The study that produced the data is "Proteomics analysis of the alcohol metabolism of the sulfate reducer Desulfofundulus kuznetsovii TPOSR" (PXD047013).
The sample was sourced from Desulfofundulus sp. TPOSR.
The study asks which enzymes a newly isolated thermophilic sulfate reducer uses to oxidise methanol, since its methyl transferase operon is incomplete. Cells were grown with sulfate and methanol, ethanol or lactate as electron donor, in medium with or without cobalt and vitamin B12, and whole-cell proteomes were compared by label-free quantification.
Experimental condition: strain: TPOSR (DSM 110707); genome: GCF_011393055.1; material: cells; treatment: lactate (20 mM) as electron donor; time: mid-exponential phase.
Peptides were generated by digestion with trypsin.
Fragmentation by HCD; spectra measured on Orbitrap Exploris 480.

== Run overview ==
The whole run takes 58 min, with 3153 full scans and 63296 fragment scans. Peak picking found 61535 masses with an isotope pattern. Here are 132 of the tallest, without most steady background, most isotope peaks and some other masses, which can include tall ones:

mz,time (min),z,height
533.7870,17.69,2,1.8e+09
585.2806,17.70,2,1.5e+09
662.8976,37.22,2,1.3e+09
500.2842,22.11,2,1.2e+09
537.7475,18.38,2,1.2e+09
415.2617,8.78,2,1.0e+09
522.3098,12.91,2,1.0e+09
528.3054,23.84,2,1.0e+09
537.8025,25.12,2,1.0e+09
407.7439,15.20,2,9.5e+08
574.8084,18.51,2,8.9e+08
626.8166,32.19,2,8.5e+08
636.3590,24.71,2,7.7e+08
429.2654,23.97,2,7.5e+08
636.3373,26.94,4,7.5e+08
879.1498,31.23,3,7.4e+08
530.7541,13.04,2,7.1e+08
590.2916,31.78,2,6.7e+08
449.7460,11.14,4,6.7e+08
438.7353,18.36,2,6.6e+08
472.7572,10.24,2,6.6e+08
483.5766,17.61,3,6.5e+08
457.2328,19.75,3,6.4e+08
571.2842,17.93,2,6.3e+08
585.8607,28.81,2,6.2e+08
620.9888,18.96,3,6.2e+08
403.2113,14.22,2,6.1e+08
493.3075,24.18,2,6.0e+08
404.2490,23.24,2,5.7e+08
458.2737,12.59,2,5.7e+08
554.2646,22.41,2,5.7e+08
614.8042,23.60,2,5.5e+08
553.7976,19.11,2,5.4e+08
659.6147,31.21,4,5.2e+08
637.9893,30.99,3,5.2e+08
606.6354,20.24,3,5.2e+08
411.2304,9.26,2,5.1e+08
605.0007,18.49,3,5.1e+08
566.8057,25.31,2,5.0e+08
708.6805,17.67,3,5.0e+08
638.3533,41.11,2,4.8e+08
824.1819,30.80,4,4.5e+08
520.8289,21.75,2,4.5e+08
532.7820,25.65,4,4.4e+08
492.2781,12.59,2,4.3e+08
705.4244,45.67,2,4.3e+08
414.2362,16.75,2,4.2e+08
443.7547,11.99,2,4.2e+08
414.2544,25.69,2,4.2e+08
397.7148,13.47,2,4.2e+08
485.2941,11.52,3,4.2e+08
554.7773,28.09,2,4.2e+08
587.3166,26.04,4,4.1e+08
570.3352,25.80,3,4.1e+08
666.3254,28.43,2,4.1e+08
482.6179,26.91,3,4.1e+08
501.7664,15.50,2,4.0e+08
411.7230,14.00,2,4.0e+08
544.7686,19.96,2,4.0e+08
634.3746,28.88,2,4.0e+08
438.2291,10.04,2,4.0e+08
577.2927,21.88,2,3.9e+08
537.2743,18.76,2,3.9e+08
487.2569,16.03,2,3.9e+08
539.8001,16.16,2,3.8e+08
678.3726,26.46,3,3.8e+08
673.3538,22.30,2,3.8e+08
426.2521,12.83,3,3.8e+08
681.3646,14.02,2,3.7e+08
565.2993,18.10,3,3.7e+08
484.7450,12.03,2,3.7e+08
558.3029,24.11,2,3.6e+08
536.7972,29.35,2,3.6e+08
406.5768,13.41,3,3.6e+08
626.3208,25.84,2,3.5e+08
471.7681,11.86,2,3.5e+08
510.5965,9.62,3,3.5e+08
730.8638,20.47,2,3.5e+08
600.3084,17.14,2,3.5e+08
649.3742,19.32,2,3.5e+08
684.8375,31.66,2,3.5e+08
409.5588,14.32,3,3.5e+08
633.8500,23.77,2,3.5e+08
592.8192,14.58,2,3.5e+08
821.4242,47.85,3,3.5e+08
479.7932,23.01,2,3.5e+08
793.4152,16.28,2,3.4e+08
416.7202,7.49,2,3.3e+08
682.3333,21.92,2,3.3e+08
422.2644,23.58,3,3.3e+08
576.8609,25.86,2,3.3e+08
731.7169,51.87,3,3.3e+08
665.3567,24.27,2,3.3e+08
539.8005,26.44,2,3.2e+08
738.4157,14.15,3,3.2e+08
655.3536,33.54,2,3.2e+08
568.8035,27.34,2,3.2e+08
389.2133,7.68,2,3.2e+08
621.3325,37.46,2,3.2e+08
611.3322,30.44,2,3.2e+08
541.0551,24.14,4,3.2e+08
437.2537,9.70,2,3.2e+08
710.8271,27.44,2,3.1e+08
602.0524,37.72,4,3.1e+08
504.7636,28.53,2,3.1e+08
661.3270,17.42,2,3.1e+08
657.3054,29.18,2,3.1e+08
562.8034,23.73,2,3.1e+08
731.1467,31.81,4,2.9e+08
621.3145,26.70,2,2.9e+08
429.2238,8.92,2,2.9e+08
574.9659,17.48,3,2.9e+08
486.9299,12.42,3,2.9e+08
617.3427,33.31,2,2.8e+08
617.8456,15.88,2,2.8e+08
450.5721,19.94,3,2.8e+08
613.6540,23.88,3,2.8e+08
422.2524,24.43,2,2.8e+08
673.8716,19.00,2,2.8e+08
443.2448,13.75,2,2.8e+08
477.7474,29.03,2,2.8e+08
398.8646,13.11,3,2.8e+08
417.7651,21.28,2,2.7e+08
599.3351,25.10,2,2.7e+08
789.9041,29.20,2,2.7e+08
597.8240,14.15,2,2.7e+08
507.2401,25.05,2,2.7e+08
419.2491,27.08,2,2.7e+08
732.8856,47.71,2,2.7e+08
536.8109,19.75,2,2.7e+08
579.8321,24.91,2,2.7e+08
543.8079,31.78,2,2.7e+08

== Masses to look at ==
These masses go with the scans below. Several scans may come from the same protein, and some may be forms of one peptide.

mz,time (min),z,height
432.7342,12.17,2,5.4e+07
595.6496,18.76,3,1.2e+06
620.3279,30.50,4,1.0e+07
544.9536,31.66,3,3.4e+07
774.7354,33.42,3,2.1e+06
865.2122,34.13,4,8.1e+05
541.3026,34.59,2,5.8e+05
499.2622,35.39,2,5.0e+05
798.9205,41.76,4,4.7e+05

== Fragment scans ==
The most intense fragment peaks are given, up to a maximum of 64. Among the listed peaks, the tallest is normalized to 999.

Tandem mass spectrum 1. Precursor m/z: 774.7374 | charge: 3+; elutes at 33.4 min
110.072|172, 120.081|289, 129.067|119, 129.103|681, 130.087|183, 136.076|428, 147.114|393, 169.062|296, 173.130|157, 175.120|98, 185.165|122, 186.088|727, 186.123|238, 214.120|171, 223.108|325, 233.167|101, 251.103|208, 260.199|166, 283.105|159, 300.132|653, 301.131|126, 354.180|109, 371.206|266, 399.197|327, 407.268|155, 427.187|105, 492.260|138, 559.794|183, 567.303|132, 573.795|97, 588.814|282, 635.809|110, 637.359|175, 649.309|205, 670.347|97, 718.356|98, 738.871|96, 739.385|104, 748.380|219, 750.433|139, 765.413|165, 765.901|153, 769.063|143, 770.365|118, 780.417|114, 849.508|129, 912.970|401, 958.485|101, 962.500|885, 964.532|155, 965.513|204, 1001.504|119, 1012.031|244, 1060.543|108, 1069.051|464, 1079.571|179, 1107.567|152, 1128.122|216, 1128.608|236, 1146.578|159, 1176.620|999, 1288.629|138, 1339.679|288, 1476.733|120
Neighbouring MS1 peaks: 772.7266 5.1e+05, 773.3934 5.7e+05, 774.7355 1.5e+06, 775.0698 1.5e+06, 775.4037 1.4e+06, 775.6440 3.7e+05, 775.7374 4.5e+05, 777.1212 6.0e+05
Best candidate: GQNVVGYKHYPDDVLTEFIK
Probability: 99%
Ion assignments: H immonium at 110.072 | F immonium at 120.081 | y1-H2O at 129.103 | y1-NH3 at 130.087 | Y immonium at 136.076 | y1 at 147.114 | b2-NH3 at 169.062 | b2 at 186.088 | int NV-CO at 186.123 | int NV at 214.120 | y2 at 260.199 | b3-NH3 at 283.105 | b3 at 300.132 | int HY at 301.131 | a4 at 371.206 | b4 at 399.197 | y3 at 407.268 | int PDDV at 427.187 | b9++ at 492.260 | b10++ at 573.795 | y10++ at 588.814 | y5 at 637.359 | y11++ at 670.347 | b7 at 718.356 | y12++ at 738.871 | y6 at 750.433 | precursor-NH3+++ at 769.063 | y7 at 849.508 | y15++ at 912.970 | y16++ at 962.500 | y8 at 964.532 | b9-H2O at 965.513 | y17++ at 1012.031 | y18-NH3++ at 1060.543 | y18++ at 1069.051 | y9 at 1079.571 | b10 at 1146.578 | y10 at 1176.620 | y11 at 1339.679 | y12 at 1476.733

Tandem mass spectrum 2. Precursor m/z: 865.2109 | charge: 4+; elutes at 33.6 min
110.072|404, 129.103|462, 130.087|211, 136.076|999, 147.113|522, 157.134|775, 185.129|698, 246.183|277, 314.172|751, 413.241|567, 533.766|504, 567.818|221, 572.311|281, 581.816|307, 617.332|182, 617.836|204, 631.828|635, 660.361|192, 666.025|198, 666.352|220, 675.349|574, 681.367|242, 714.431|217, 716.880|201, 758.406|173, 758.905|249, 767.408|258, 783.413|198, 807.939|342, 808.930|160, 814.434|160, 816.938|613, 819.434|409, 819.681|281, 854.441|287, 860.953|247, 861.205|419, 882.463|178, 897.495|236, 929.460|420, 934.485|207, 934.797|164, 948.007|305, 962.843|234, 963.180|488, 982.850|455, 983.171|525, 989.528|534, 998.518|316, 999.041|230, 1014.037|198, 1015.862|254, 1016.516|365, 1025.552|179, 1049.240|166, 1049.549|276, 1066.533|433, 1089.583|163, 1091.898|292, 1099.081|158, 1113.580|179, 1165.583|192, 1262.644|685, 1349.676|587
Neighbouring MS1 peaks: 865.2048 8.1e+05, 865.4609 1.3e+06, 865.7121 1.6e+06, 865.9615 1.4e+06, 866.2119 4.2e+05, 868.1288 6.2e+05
Best candidate: AIEVVKQEGAHAQATVVYTISPVHDLEYYVK
Probability: 99%
Ion assignments: H immonium at 110.072 | y1-H2O at 129.103 | y1-NH3 at 130.087 | Y immonium at 136.076 | y1 at 147.113 | a2 at 157.134 | b2 at 185.129 | y2 at 246.183 | b3 at 314.172 | b4 at 413.241 | y8++ at 533.766 | y4 at 572.311 | b11++ at 581.816 | b12++ at 617.332 | b12++ M+1 at 617.836 | y10++ at 631.828 | b19+++ at 666.025 | y11++ at 675.349 | b13++ at 681.367 | b14++ at 716.880 | b15-H2O++ at 758.406 | b15-NH3++ at 758.905 | b15++ at 767.408 | b16-H2O++ at 807.939 | y6 at 814.434 | b16++ at 816.938 | y23+++ at 854.441 | precursor-NH3++++ at 860.953 | precursor-NH3++++ M+1 at 861.205 | b8 at 897.495 | y7 at 929.460 | b18++ at 948.007 | b27+++ at 962.843 | b27+++ M+1 at 963.180 | y26+++ at 982.850 | b19-H2O++ at 989.528 | b19++ at 998.518 | y27+++ at 1015.862 | b10 at 1025.552 | y8 at 1066.533 | b21-H2O++ at 1089.583 | y29+++ at 1091.898 | y9 at 1165.583 | y10 at 1262.644 | y11 at 1349.676

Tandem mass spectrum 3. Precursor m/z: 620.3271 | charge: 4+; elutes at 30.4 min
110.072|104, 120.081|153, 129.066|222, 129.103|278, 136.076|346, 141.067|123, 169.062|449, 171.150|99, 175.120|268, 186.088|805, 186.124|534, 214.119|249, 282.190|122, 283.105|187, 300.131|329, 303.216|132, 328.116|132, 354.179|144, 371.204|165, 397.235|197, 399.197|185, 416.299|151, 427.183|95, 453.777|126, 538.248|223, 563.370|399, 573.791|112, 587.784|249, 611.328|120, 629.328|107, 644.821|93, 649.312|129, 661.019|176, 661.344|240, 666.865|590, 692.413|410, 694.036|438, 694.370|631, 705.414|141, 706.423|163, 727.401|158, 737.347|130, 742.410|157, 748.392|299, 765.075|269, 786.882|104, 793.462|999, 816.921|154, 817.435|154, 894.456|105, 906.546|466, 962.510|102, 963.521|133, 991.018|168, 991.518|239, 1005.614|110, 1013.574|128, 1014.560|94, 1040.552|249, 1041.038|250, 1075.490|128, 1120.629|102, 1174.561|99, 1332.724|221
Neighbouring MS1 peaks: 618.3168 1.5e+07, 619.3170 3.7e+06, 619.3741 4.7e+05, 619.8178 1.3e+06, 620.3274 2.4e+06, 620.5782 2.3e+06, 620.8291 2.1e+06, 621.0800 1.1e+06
Relative to scan 1, this peptide measures about 156.09 Da heavier. The peaks in common include that scan's b2, b3, b4 and b10++. Moved by the same mass: that scan's y3 to 563.370 (y4 here), y5 to 793.462 (y6 here), y7 to 1005.614 (y8 here), y8 to 1120.629 (y9 here), y10 to 1332.724 (y11 here).
Best candidate: GQNVVGYKHYPDDVLTEFIK(fo)K
Probability: 65%
Ion assignments: H immonium at 110.072 | F immonium at 120.081 | y1-H2O at 129.103 | Y immonium at 136.076 | b2-NH3 at 169.062 | b2 at 186.088 | int NV-CO at 186.124 | int NV at 214.119 | b3-NH3 at 283.105 | b3 at 300.131 | int PDD at 328.116 | y6++ at 397.235 | b4 at 399.197 | int PDDV at 427.183 | y7++ at 453.777 | y4 at 563.370 | b10++ at 573.791 | y16+++ at 661.019 | y11++ at 666.865 | y5 at 692.413 | y17+++ at 694.036 | y17+++ M+1 at 694.370 | b13++ at 737.347 | y12++ at 748.392 | y19+++ at 765.075 | b14++ at 786.882 | y6 at 793.462 | y13++ at 816.921 | y7 at 906.546 | y15++ at 962.510 | y16++ at 991.018 | y16++ M+1 at 991.518 | y8 at 1005.614 | y17++ at 1040.552 | y9 at 1120.629 | y11 at 1332.724

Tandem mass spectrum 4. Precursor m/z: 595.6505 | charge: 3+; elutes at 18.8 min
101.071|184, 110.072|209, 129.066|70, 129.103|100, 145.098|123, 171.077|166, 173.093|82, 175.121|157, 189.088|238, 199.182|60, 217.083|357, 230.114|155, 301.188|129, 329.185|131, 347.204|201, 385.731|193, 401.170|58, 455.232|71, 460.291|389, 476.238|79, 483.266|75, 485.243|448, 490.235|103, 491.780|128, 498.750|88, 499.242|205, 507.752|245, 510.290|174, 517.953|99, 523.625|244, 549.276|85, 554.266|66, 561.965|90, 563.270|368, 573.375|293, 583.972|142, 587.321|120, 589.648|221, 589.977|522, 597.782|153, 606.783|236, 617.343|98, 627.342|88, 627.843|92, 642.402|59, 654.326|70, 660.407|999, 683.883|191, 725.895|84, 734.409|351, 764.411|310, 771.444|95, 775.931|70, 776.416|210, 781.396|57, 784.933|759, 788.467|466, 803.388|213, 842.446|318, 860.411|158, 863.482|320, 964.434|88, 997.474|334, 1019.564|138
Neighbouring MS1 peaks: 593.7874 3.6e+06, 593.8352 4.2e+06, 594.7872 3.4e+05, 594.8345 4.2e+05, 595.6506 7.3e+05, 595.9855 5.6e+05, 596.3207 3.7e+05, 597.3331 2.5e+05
Best candidate: TDTTLRDGHQSLLATR
Probability: 99%
Ion assignments: Q immonium at 101.071 | H immonium at 110.072 | int AT-CO at 145.098 | int AT at 173.093 | y1 at 175.121 | a2 at 189.088 | b2 at 217.083 | int QSL at 329.185 | y3 at 347.204 | y7-H2O++ at 385.731 | b4-H2O at 401.170 | y4 at 460.291 | y9-NH3++ at 483.266 | b9-H2O++ at 490.235 | y9++ at 491.780 | b9++ at 499.242 | y14+++ at 523.625 | b10-H2O++ at 554.266 | y15+++ at 561.965 | b10++ at 563.270 | y5 at 573.375 | precursor-H2O+++ at 589.648 | precursor-NH3+++ at 589.977 | b11-H2O++ at 597.782 | b11++ at 606.783 | y11++ at 627.342 | y11++ M+1 at 627.843 | y6-H2O at 642.402 | b12-H2O++ at 654.326 | y6 at 660.407 | y12++ at 683.883 | y13-NH3++ at 725.895 | y13++ at 734.409 | y7-NH3 at 771.444 | y14-H2O++ at 775.931 | y14-NH3++ at 776.416 | y14++ at 784.933 | y7 at 788.467 | b7 at 803.388 | y15++ at 842.446 | b8 at 860.411 | b9 at 997.474

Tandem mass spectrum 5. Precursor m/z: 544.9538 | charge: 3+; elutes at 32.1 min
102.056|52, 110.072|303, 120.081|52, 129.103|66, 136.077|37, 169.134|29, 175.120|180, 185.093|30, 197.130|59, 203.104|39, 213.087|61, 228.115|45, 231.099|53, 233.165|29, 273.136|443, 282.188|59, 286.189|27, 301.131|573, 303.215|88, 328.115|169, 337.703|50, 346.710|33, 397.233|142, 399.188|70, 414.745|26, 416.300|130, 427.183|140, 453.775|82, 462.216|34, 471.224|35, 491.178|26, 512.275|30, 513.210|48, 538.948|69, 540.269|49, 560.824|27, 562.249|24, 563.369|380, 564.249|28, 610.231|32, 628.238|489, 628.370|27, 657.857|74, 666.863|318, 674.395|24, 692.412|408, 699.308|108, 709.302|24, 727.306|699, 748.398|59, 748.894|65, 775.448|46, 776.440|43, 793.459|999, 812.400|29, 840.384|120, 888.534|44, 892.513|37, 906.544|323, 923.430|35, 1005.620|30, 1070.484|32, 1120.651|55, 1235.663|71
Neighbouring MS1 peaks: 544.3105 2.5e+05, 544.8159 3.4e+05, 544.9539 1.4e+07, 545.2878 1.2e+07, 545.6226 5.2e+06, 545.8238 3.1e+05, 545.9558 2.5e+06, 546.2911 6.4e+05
Best candidate: HYPDDVLTEFIK(fo)K
Probability: 55%
Alternatives: HYPDDVLTEFIKK(fo) 5%
Ion assignments, taking the likeliest candidate: E immonium at 102.056 | H immonium at 110.072 | F immonium at 120.081 | y1-H2O at 129.103 | Y immonium at 136.077 | int PD-CO at 185.093 | int TE-CO at 203.104 | int PD at 213.087 | int TE at 231.099 | a2 at 273.136 | y4++ at 282.188 | b2 at 301.131 | int PDD at 328.115 | y5-H2O++ at 337.703 | y5++ at 346.710 | y6++ at 397.233 | int PDDV at 427.183 | y7++ at 453.775 | b8-H2O++ at 462.216 | b8++ at 471.224 | int YPDD at 491.178 | b4 at 513.210 | precursor-H2O+++ at 538.948 | int PDDVL at 540.269 | y9++ at 560.824 | y4 at 563.369 | b5-H2O at 610.231 | b5 at 628.238 | y11-H2O++ at 657.857 | y11++ at 666.863 | y5-H2O at 674.395 | y5 at 692.412 | b6-H2O at 709.302 | b6 at 727.306 | y12++ at 748.398 | y12++ M+1 at 748.894 | y6-H2O at 775.448 | y6-NH3 at 776.440 | y6 at 793.459 | a7 at 812.400 | b7 at 840.384 | y7-H2O at 888.534 | y7 at 906.544 | b8-H2O at 923.430 | y8 at 1005.620 | b9 at 1070.484 | y9 at 1120.651 | y10 at 1235.663

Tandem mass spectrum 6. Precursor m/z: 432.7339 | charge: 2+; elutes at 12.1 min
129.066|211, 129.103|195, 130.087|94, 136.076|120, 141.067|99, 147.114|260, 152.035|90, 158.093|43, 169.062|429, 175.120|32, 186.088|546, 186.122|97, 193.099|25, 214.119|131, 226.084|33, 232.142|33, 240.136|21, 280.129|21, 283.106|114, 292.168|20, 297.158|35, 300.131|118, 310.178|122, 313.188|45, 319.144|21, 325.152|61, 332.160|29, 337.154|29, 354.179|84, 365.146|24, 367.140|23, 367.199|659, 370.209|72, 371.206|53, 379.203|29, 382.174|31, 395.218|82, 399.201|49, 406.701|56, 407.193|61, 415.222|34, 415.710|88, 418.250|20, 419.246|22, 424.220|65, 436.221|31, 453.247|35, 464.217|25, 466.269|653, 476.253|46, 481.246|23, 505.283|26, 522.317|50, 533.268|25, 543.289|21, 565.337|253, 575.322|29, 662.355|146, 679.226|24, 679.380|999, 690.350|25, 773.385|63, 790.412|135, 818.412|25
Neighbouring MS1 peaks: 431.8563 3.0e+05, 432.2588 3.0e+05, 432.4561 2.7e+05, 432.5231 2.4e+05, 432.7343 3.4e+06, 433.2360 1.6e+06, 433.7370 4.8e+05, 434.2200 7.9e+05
Compared with scan 1, the neutral mass is about 1457.74 Da lighter. The peaks in common include scan 1's b2, b3, b4 and y1.
Best candidate: GQNVVGYK
Probability: 99%
Ion assignments: y1-H2O at 129.103 | y1-NH3 at 130.087 | Y immonium at 136.076 | y1 at 147.114 | a2 at 158.093 | b2-NH3 at 169.062 | b2 at 186.088 | int NV at 214.119 | b3-NH3 at 283.106 | y2-H2O at 292.168 | b3 at 300.131 | y2 at 310.178 | int NVV at 313.188 | y3 at 367.199 | int NVVG at 370.209 | a4 at 371.206 | b4-NH3 at 382.174 | b4 at 399.201 | precursor-NH3++ at 424.220 | y4 at 466.269 | b5-NH3 at 481.246 | y5 at 565.337 | y6-NH3 at 662.355 | y6 at 679.380 | y7-NH3 at 790.412

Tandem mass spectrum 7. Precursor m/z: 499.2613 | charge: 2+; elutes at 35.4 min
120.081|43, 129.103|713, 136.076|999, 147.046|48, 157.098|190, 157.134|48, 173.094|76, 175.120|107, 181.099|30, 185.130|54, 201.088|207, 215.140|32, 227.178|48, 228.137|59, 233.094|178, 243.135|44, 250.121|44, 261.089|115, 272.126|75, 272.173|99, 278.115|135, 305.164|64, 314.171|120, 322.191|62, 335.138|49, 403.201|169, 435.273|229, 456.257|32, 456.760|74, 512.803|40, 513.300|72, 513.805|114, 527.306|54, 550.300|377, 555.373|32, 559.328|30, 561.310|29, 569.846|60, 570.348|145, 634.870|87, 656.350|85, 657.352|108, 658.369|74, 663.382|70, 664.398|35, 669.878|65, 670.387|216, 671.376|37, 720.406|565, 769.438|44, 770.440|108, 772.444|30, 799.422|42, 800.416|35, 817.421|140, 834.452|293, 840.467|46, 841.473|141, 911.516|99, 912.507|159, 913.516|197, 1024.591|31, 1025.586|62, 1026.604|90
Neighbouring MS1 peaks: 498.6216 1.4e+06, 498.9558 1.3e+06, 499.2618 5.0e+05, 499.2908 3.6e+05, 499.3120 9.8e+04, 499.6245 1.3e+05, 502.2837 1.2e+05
Best candidate: YNGLDIFR
Probability: 99%
Ion assignments: F immonium at 120.081 | Y immonium at 136.076 | y1 at 175.120 | a2 at 250.121 | b2-NH3 at 261.089 | b2 at 278.115 | y2-NH3 at 305.164 | y2 at 322.191 | b3 at 335.138 | y3 at 435.273 | y4 at 550.300 | y5 at 663.382 | y6 at 720.406 | y7-NH3 at 817.421 | y7 at 834.452

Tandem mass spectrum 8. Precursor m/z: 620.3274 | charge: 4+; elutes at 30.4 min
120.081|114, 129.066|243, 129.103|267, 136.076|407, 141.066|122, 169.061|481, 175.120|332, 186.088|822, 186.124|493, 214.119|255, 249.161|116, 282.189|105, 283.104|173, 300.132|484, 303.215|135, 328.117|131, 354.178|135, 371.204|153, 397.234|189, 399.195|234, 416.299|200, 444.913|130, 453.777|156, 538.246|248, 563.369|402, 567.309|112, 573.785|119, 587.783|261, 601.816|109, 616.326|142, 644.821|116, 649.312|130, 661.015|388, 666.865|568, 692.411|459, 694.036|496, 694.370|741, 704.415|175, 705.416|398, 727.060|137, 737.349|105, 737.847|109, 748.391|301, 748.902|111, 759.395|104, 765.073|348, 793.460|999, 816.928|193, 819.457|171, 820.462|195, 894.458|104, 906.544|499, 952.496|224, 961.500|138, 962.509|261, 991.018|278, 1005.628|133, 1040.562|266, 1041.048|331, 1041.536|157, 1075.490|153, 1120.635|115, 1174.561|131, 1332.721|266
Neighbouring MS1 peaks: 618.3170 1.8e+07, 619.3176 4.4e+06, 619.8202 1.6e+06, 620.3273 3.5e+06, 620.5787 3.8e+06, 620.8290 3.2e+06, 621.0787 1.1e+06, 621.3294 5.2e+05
Compared with scan 1, this peptide measures about 156.09 Da heavier. Recurring here: scan 1's b2, b3, b4 and b10++. Moved by the same mass: that scan's y2 to 416.299 (y3 here), y3 to 563.369 (y4 here), y5 to 793.460 (y6 here), y8 to 1120.635 (y9 here), y10 to 1332.721 (y11 here).
Best candidate: GQNVVGYKHYPDDVLTEFIK(fo)K
Probability: 70%
Ion assignments: F immonium at 120.081 | y1-H2O at 129.103 | Y immonium at 136.076 | b2-NH3 at 169.061 | b2 at 186.088 | int NV-CO at 186.124 | int NV at 214.119 | y4++ at 282.189 | b3-NH3 at 283.104 | b3 at 300.132 | int PDD at 328.117 | y6++ at 397.234 | b4 at 399.195 | y3 at 416.299 | y11+++ at 444.913 | y7++ at 453.777 | y4 at 563.369 | b10++ at 573.785 | y16+++ at 661.015 | y11++ at 666.865 | y5 at 692.411 | y17+++ at 694.036 | y17+++ M+1 at 694.370 | y18+++ at 727.060 | b13++ at 737.349 | b13++ M+1 at 737.847 | y12++ at 748.391 | y19+++ at 765.073 | y6 at 793.460 | y13++ at 816.928 | y7 at 906.544 | y15++ at 962.509 | y16++ at 991.018 | y8 at 1005.628 | y17++ at 1040.562 | y9 at 1120.635 | y11 at 1332.721

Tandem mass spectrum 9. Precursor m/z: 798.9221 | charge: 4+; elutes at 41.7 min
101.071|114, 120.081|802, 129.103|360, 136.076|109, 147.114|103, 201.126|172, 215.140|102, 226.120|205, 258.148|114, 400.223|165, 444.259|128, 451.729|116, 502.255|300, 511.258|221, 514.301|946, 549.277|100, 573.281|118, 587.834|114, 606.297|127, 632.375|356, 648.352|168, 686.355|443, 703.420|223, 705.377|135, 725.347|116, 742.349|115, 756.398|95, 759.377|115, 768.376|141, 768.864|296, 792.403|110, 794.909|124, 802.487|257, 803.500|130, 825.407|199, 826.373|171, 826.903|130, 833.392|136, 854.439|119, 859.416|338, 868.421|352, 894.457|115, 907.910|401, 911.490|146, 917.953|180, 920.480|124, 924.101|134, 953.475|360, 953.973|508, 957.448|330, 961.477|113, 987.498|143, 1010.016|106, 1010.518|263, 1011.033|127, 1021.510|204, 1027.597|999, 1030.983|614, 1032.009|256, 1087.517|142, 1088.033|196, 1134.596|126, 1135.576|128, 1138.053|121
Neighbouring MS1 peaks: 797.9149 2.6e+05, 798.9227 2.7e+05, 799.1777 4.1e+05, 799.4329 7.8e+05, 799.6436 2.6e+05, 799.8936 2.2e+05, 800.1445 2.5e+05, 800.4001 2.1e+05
Best candidate: KEAAPYM(ox)QKEEDVISVALFPQVAPQFLK
Probability: 45%
Alternatives: KEAAPYM(ox)QKEEDVLSVALFPQVAPQFLK 45%
Ion assignments, taking the likeliest candidate: Q immonium at 101.071 | F immonium at 120.081 | y1-H2O at 129.103 | Y immonium at 136.076 | y1 at 147.114 | b2 at 258.148 | b4 at 400.223 | y9++ at 514.301 | y10++ at 587.834 | y5 at 632.375 | y6 at 703.420 | y7 at 802.487 | b23+++ at 854.439 | b15-H2O++ at 859.416 | b15++ at 868.421 | b16++ at 917.953 | b17++ at 953.475 | b17++ M+1 at 953.973 | b18++ at 1010.016 | y9 at 1027.597

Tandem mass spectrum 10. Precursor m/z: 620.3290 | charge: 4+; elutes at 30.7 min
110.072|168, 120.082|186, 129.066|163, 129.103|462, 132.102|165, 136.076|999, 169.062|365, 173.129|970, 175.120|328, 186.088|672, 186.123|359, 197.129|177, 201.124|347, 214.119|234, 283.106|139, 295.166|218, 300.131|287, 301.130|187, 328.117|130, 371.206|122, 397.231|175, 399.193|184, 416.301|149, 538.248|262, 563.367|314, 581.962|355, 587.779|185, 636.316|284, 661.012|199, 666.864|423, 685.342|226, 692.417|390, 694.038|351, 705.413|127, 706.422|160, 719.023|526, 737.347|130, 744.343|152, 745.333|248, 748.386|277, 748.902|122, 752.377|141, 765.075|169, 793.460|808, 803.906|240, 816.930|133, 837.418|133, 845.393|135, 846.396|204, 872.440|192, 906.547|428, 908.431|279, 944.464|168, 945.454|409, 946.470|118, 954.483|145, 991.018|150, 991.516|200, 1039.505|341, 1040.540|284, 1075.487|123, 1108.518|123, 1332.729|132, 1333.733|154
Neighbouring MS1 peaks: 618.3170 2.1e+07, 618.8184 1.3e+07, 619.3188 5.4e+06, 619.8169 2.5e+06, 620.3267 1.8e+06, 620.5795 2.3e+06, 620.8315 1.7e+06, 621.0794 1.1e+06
Relative to scan 1, this peptide measures about 156.10 Da heavier. Shared peaks include that scan's b2, b3 and b4. Shifted by that mass, divided by the ion's charge: scan 1's y3 to 563.367 (y4 here), y5 to 793.460 (y6 here), y6 to 906.547 (y7 here), y10 to 1332.729 (y11 here), y10++ to 666.864 (y11++ here).
Best candidate: GQNVVGYKHYPDDVLTEFIK(fo)K
Probability: 75%
Alternatives: GQNVVGYKHYPDDVLT(fo)EFIKK 5%
Ion assignments, taking the likeliest candidate: H immonium at 110.072 | F immonium at 120.082 | y1-H2O at 129.103 | Y immonium at 136.076 | b2-NH3 at 169.062 | b2 at 186.088 | b3-NH3 at 283.106 | b3 at 300.131 | int PDD at 328.117 | a4 at 371.206 | y6++ at 397.231 | b4 at 399.193 | y4 at 563.367 | y16+++ at 661.012 | y11++ at 666.864 | y5 at 692.417 | y17+++ at 694.038 | b13++ at 737.347 | y12++ at 748.386 | y19+++ at 765.075 | y6 at 793.460 | y13++ at 816.930 | y14-NH3++ at 872.440 | y7 at 906.547 | y16++ at 991.018 | y16++ M+1 at 991.516 | y17++ at 1040.540 | y11 at 1332.729 | y11 M+1 at 1333.733

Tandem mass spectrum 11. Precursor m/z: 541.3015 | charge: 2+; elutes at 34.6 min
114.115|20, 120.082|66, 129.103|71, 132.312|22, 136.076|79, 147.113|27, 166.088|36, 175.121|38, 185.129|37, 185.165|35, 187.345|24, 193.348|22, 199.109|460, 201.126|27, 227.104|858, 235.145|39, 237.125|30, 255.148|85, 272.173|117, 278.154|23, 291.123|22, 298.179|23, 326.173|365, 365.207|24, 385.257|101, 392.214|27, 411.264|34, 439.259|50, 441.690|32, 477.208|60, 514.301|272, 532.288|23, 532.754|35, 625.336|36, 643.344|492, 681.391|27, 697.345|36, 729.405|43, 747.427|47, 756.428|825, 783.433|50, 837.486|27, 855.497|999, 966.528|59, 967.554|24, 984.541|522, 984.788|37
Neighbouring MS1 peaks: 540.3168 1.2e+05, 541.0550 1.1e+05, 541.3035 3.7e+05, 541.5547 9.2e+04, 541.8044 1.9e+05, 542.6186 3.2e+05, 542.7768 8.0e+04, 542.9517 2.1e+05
Best candidate: PEVLEELPR
Probability: 99%
Ion assignments: y1 at 175.121 | a2 at 199.109 | b2 at 227.104 | y2-NH3 at 255.148 | y2 at 272.173 | a3 at 298.179 | b3 at 326.173 | y3 at 385.257 | a4 at 411.264 | b4 at 439.259 | y4 at 514.301 | y5-H2O at 625.336 | y5 at 643.344 | b6 at 697.345 | y6 at 756.428 | y7-H2O at 837.486 | y7 at 855.497 | y8-H2O at 966.528 | y8 at 984.541

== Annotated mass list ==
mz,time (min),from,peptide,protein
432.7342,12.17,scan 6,GQNVVGYK,"Oxaloacetate decarboxylase, alpha subunit (A0A1M6BJ42)"
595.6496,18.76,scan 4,TDTTLRDGHQSLLATR,"Oxaloacetate decarboxylase, alpha subunit (A0A1M6BJ42)"
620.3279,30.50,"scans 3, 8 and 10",GQNVVGYKHYPDDVLTEFIK(fo)K (uncertain),"Oxaloacetate decarboxylase, alpha subunit (A0A1M6BJ42), if the peptide is right"
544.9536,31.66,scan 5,HYPDDVLTEFIK(fo)K (uncertain),"Oxaloacetate decarboxylase, alpha subunit (A0A1M6BJ42), if the peptide is right"
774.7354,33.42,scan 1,GQNVVGYKHYPDDVLTEFIK,"Oxaloacetate decarboxylase, alpha subunit (A0A1M6BJ42)"
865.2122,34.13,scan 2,AIEVVKQEGAHAQATVVYTISPVHDLEYYVK,"Oxaloacetate decarboxylase, alpha subunit (A0A1M6BJ42)"
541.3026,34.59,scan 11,PEVLEELPR,"Oxaloacetate decarboxylase, alpha subunit (A0A1M6BJ42)"
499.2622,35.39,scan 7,YNGLDIFR,"Oxaloacetate decarboxylase, alpha subunit (A0A1M6BJ42)"
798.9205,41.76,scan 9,KEAAPYM(ox)QKEEDVISVALFPQVAPQFLK (I or L uncertain),"Oxaloacetate decarboxylase, alpha subunit (A0A1M6BJ42)"

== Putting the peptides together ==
- Scans 1, 2, 4, 6, 7, 9 and 11: 7 peptides of Oxaloacetate decarboxylase, alpha subunit (SAMN02745219_00413, A0A1M6BJ42, Desulfofundulus thermosubterraneus). These scans cover residues 10-25, 86-105, 109-116, 130-160, 320-328 and 413-440 of its 463 residues. Scans 3, 5, 8 and 10 may belong here too.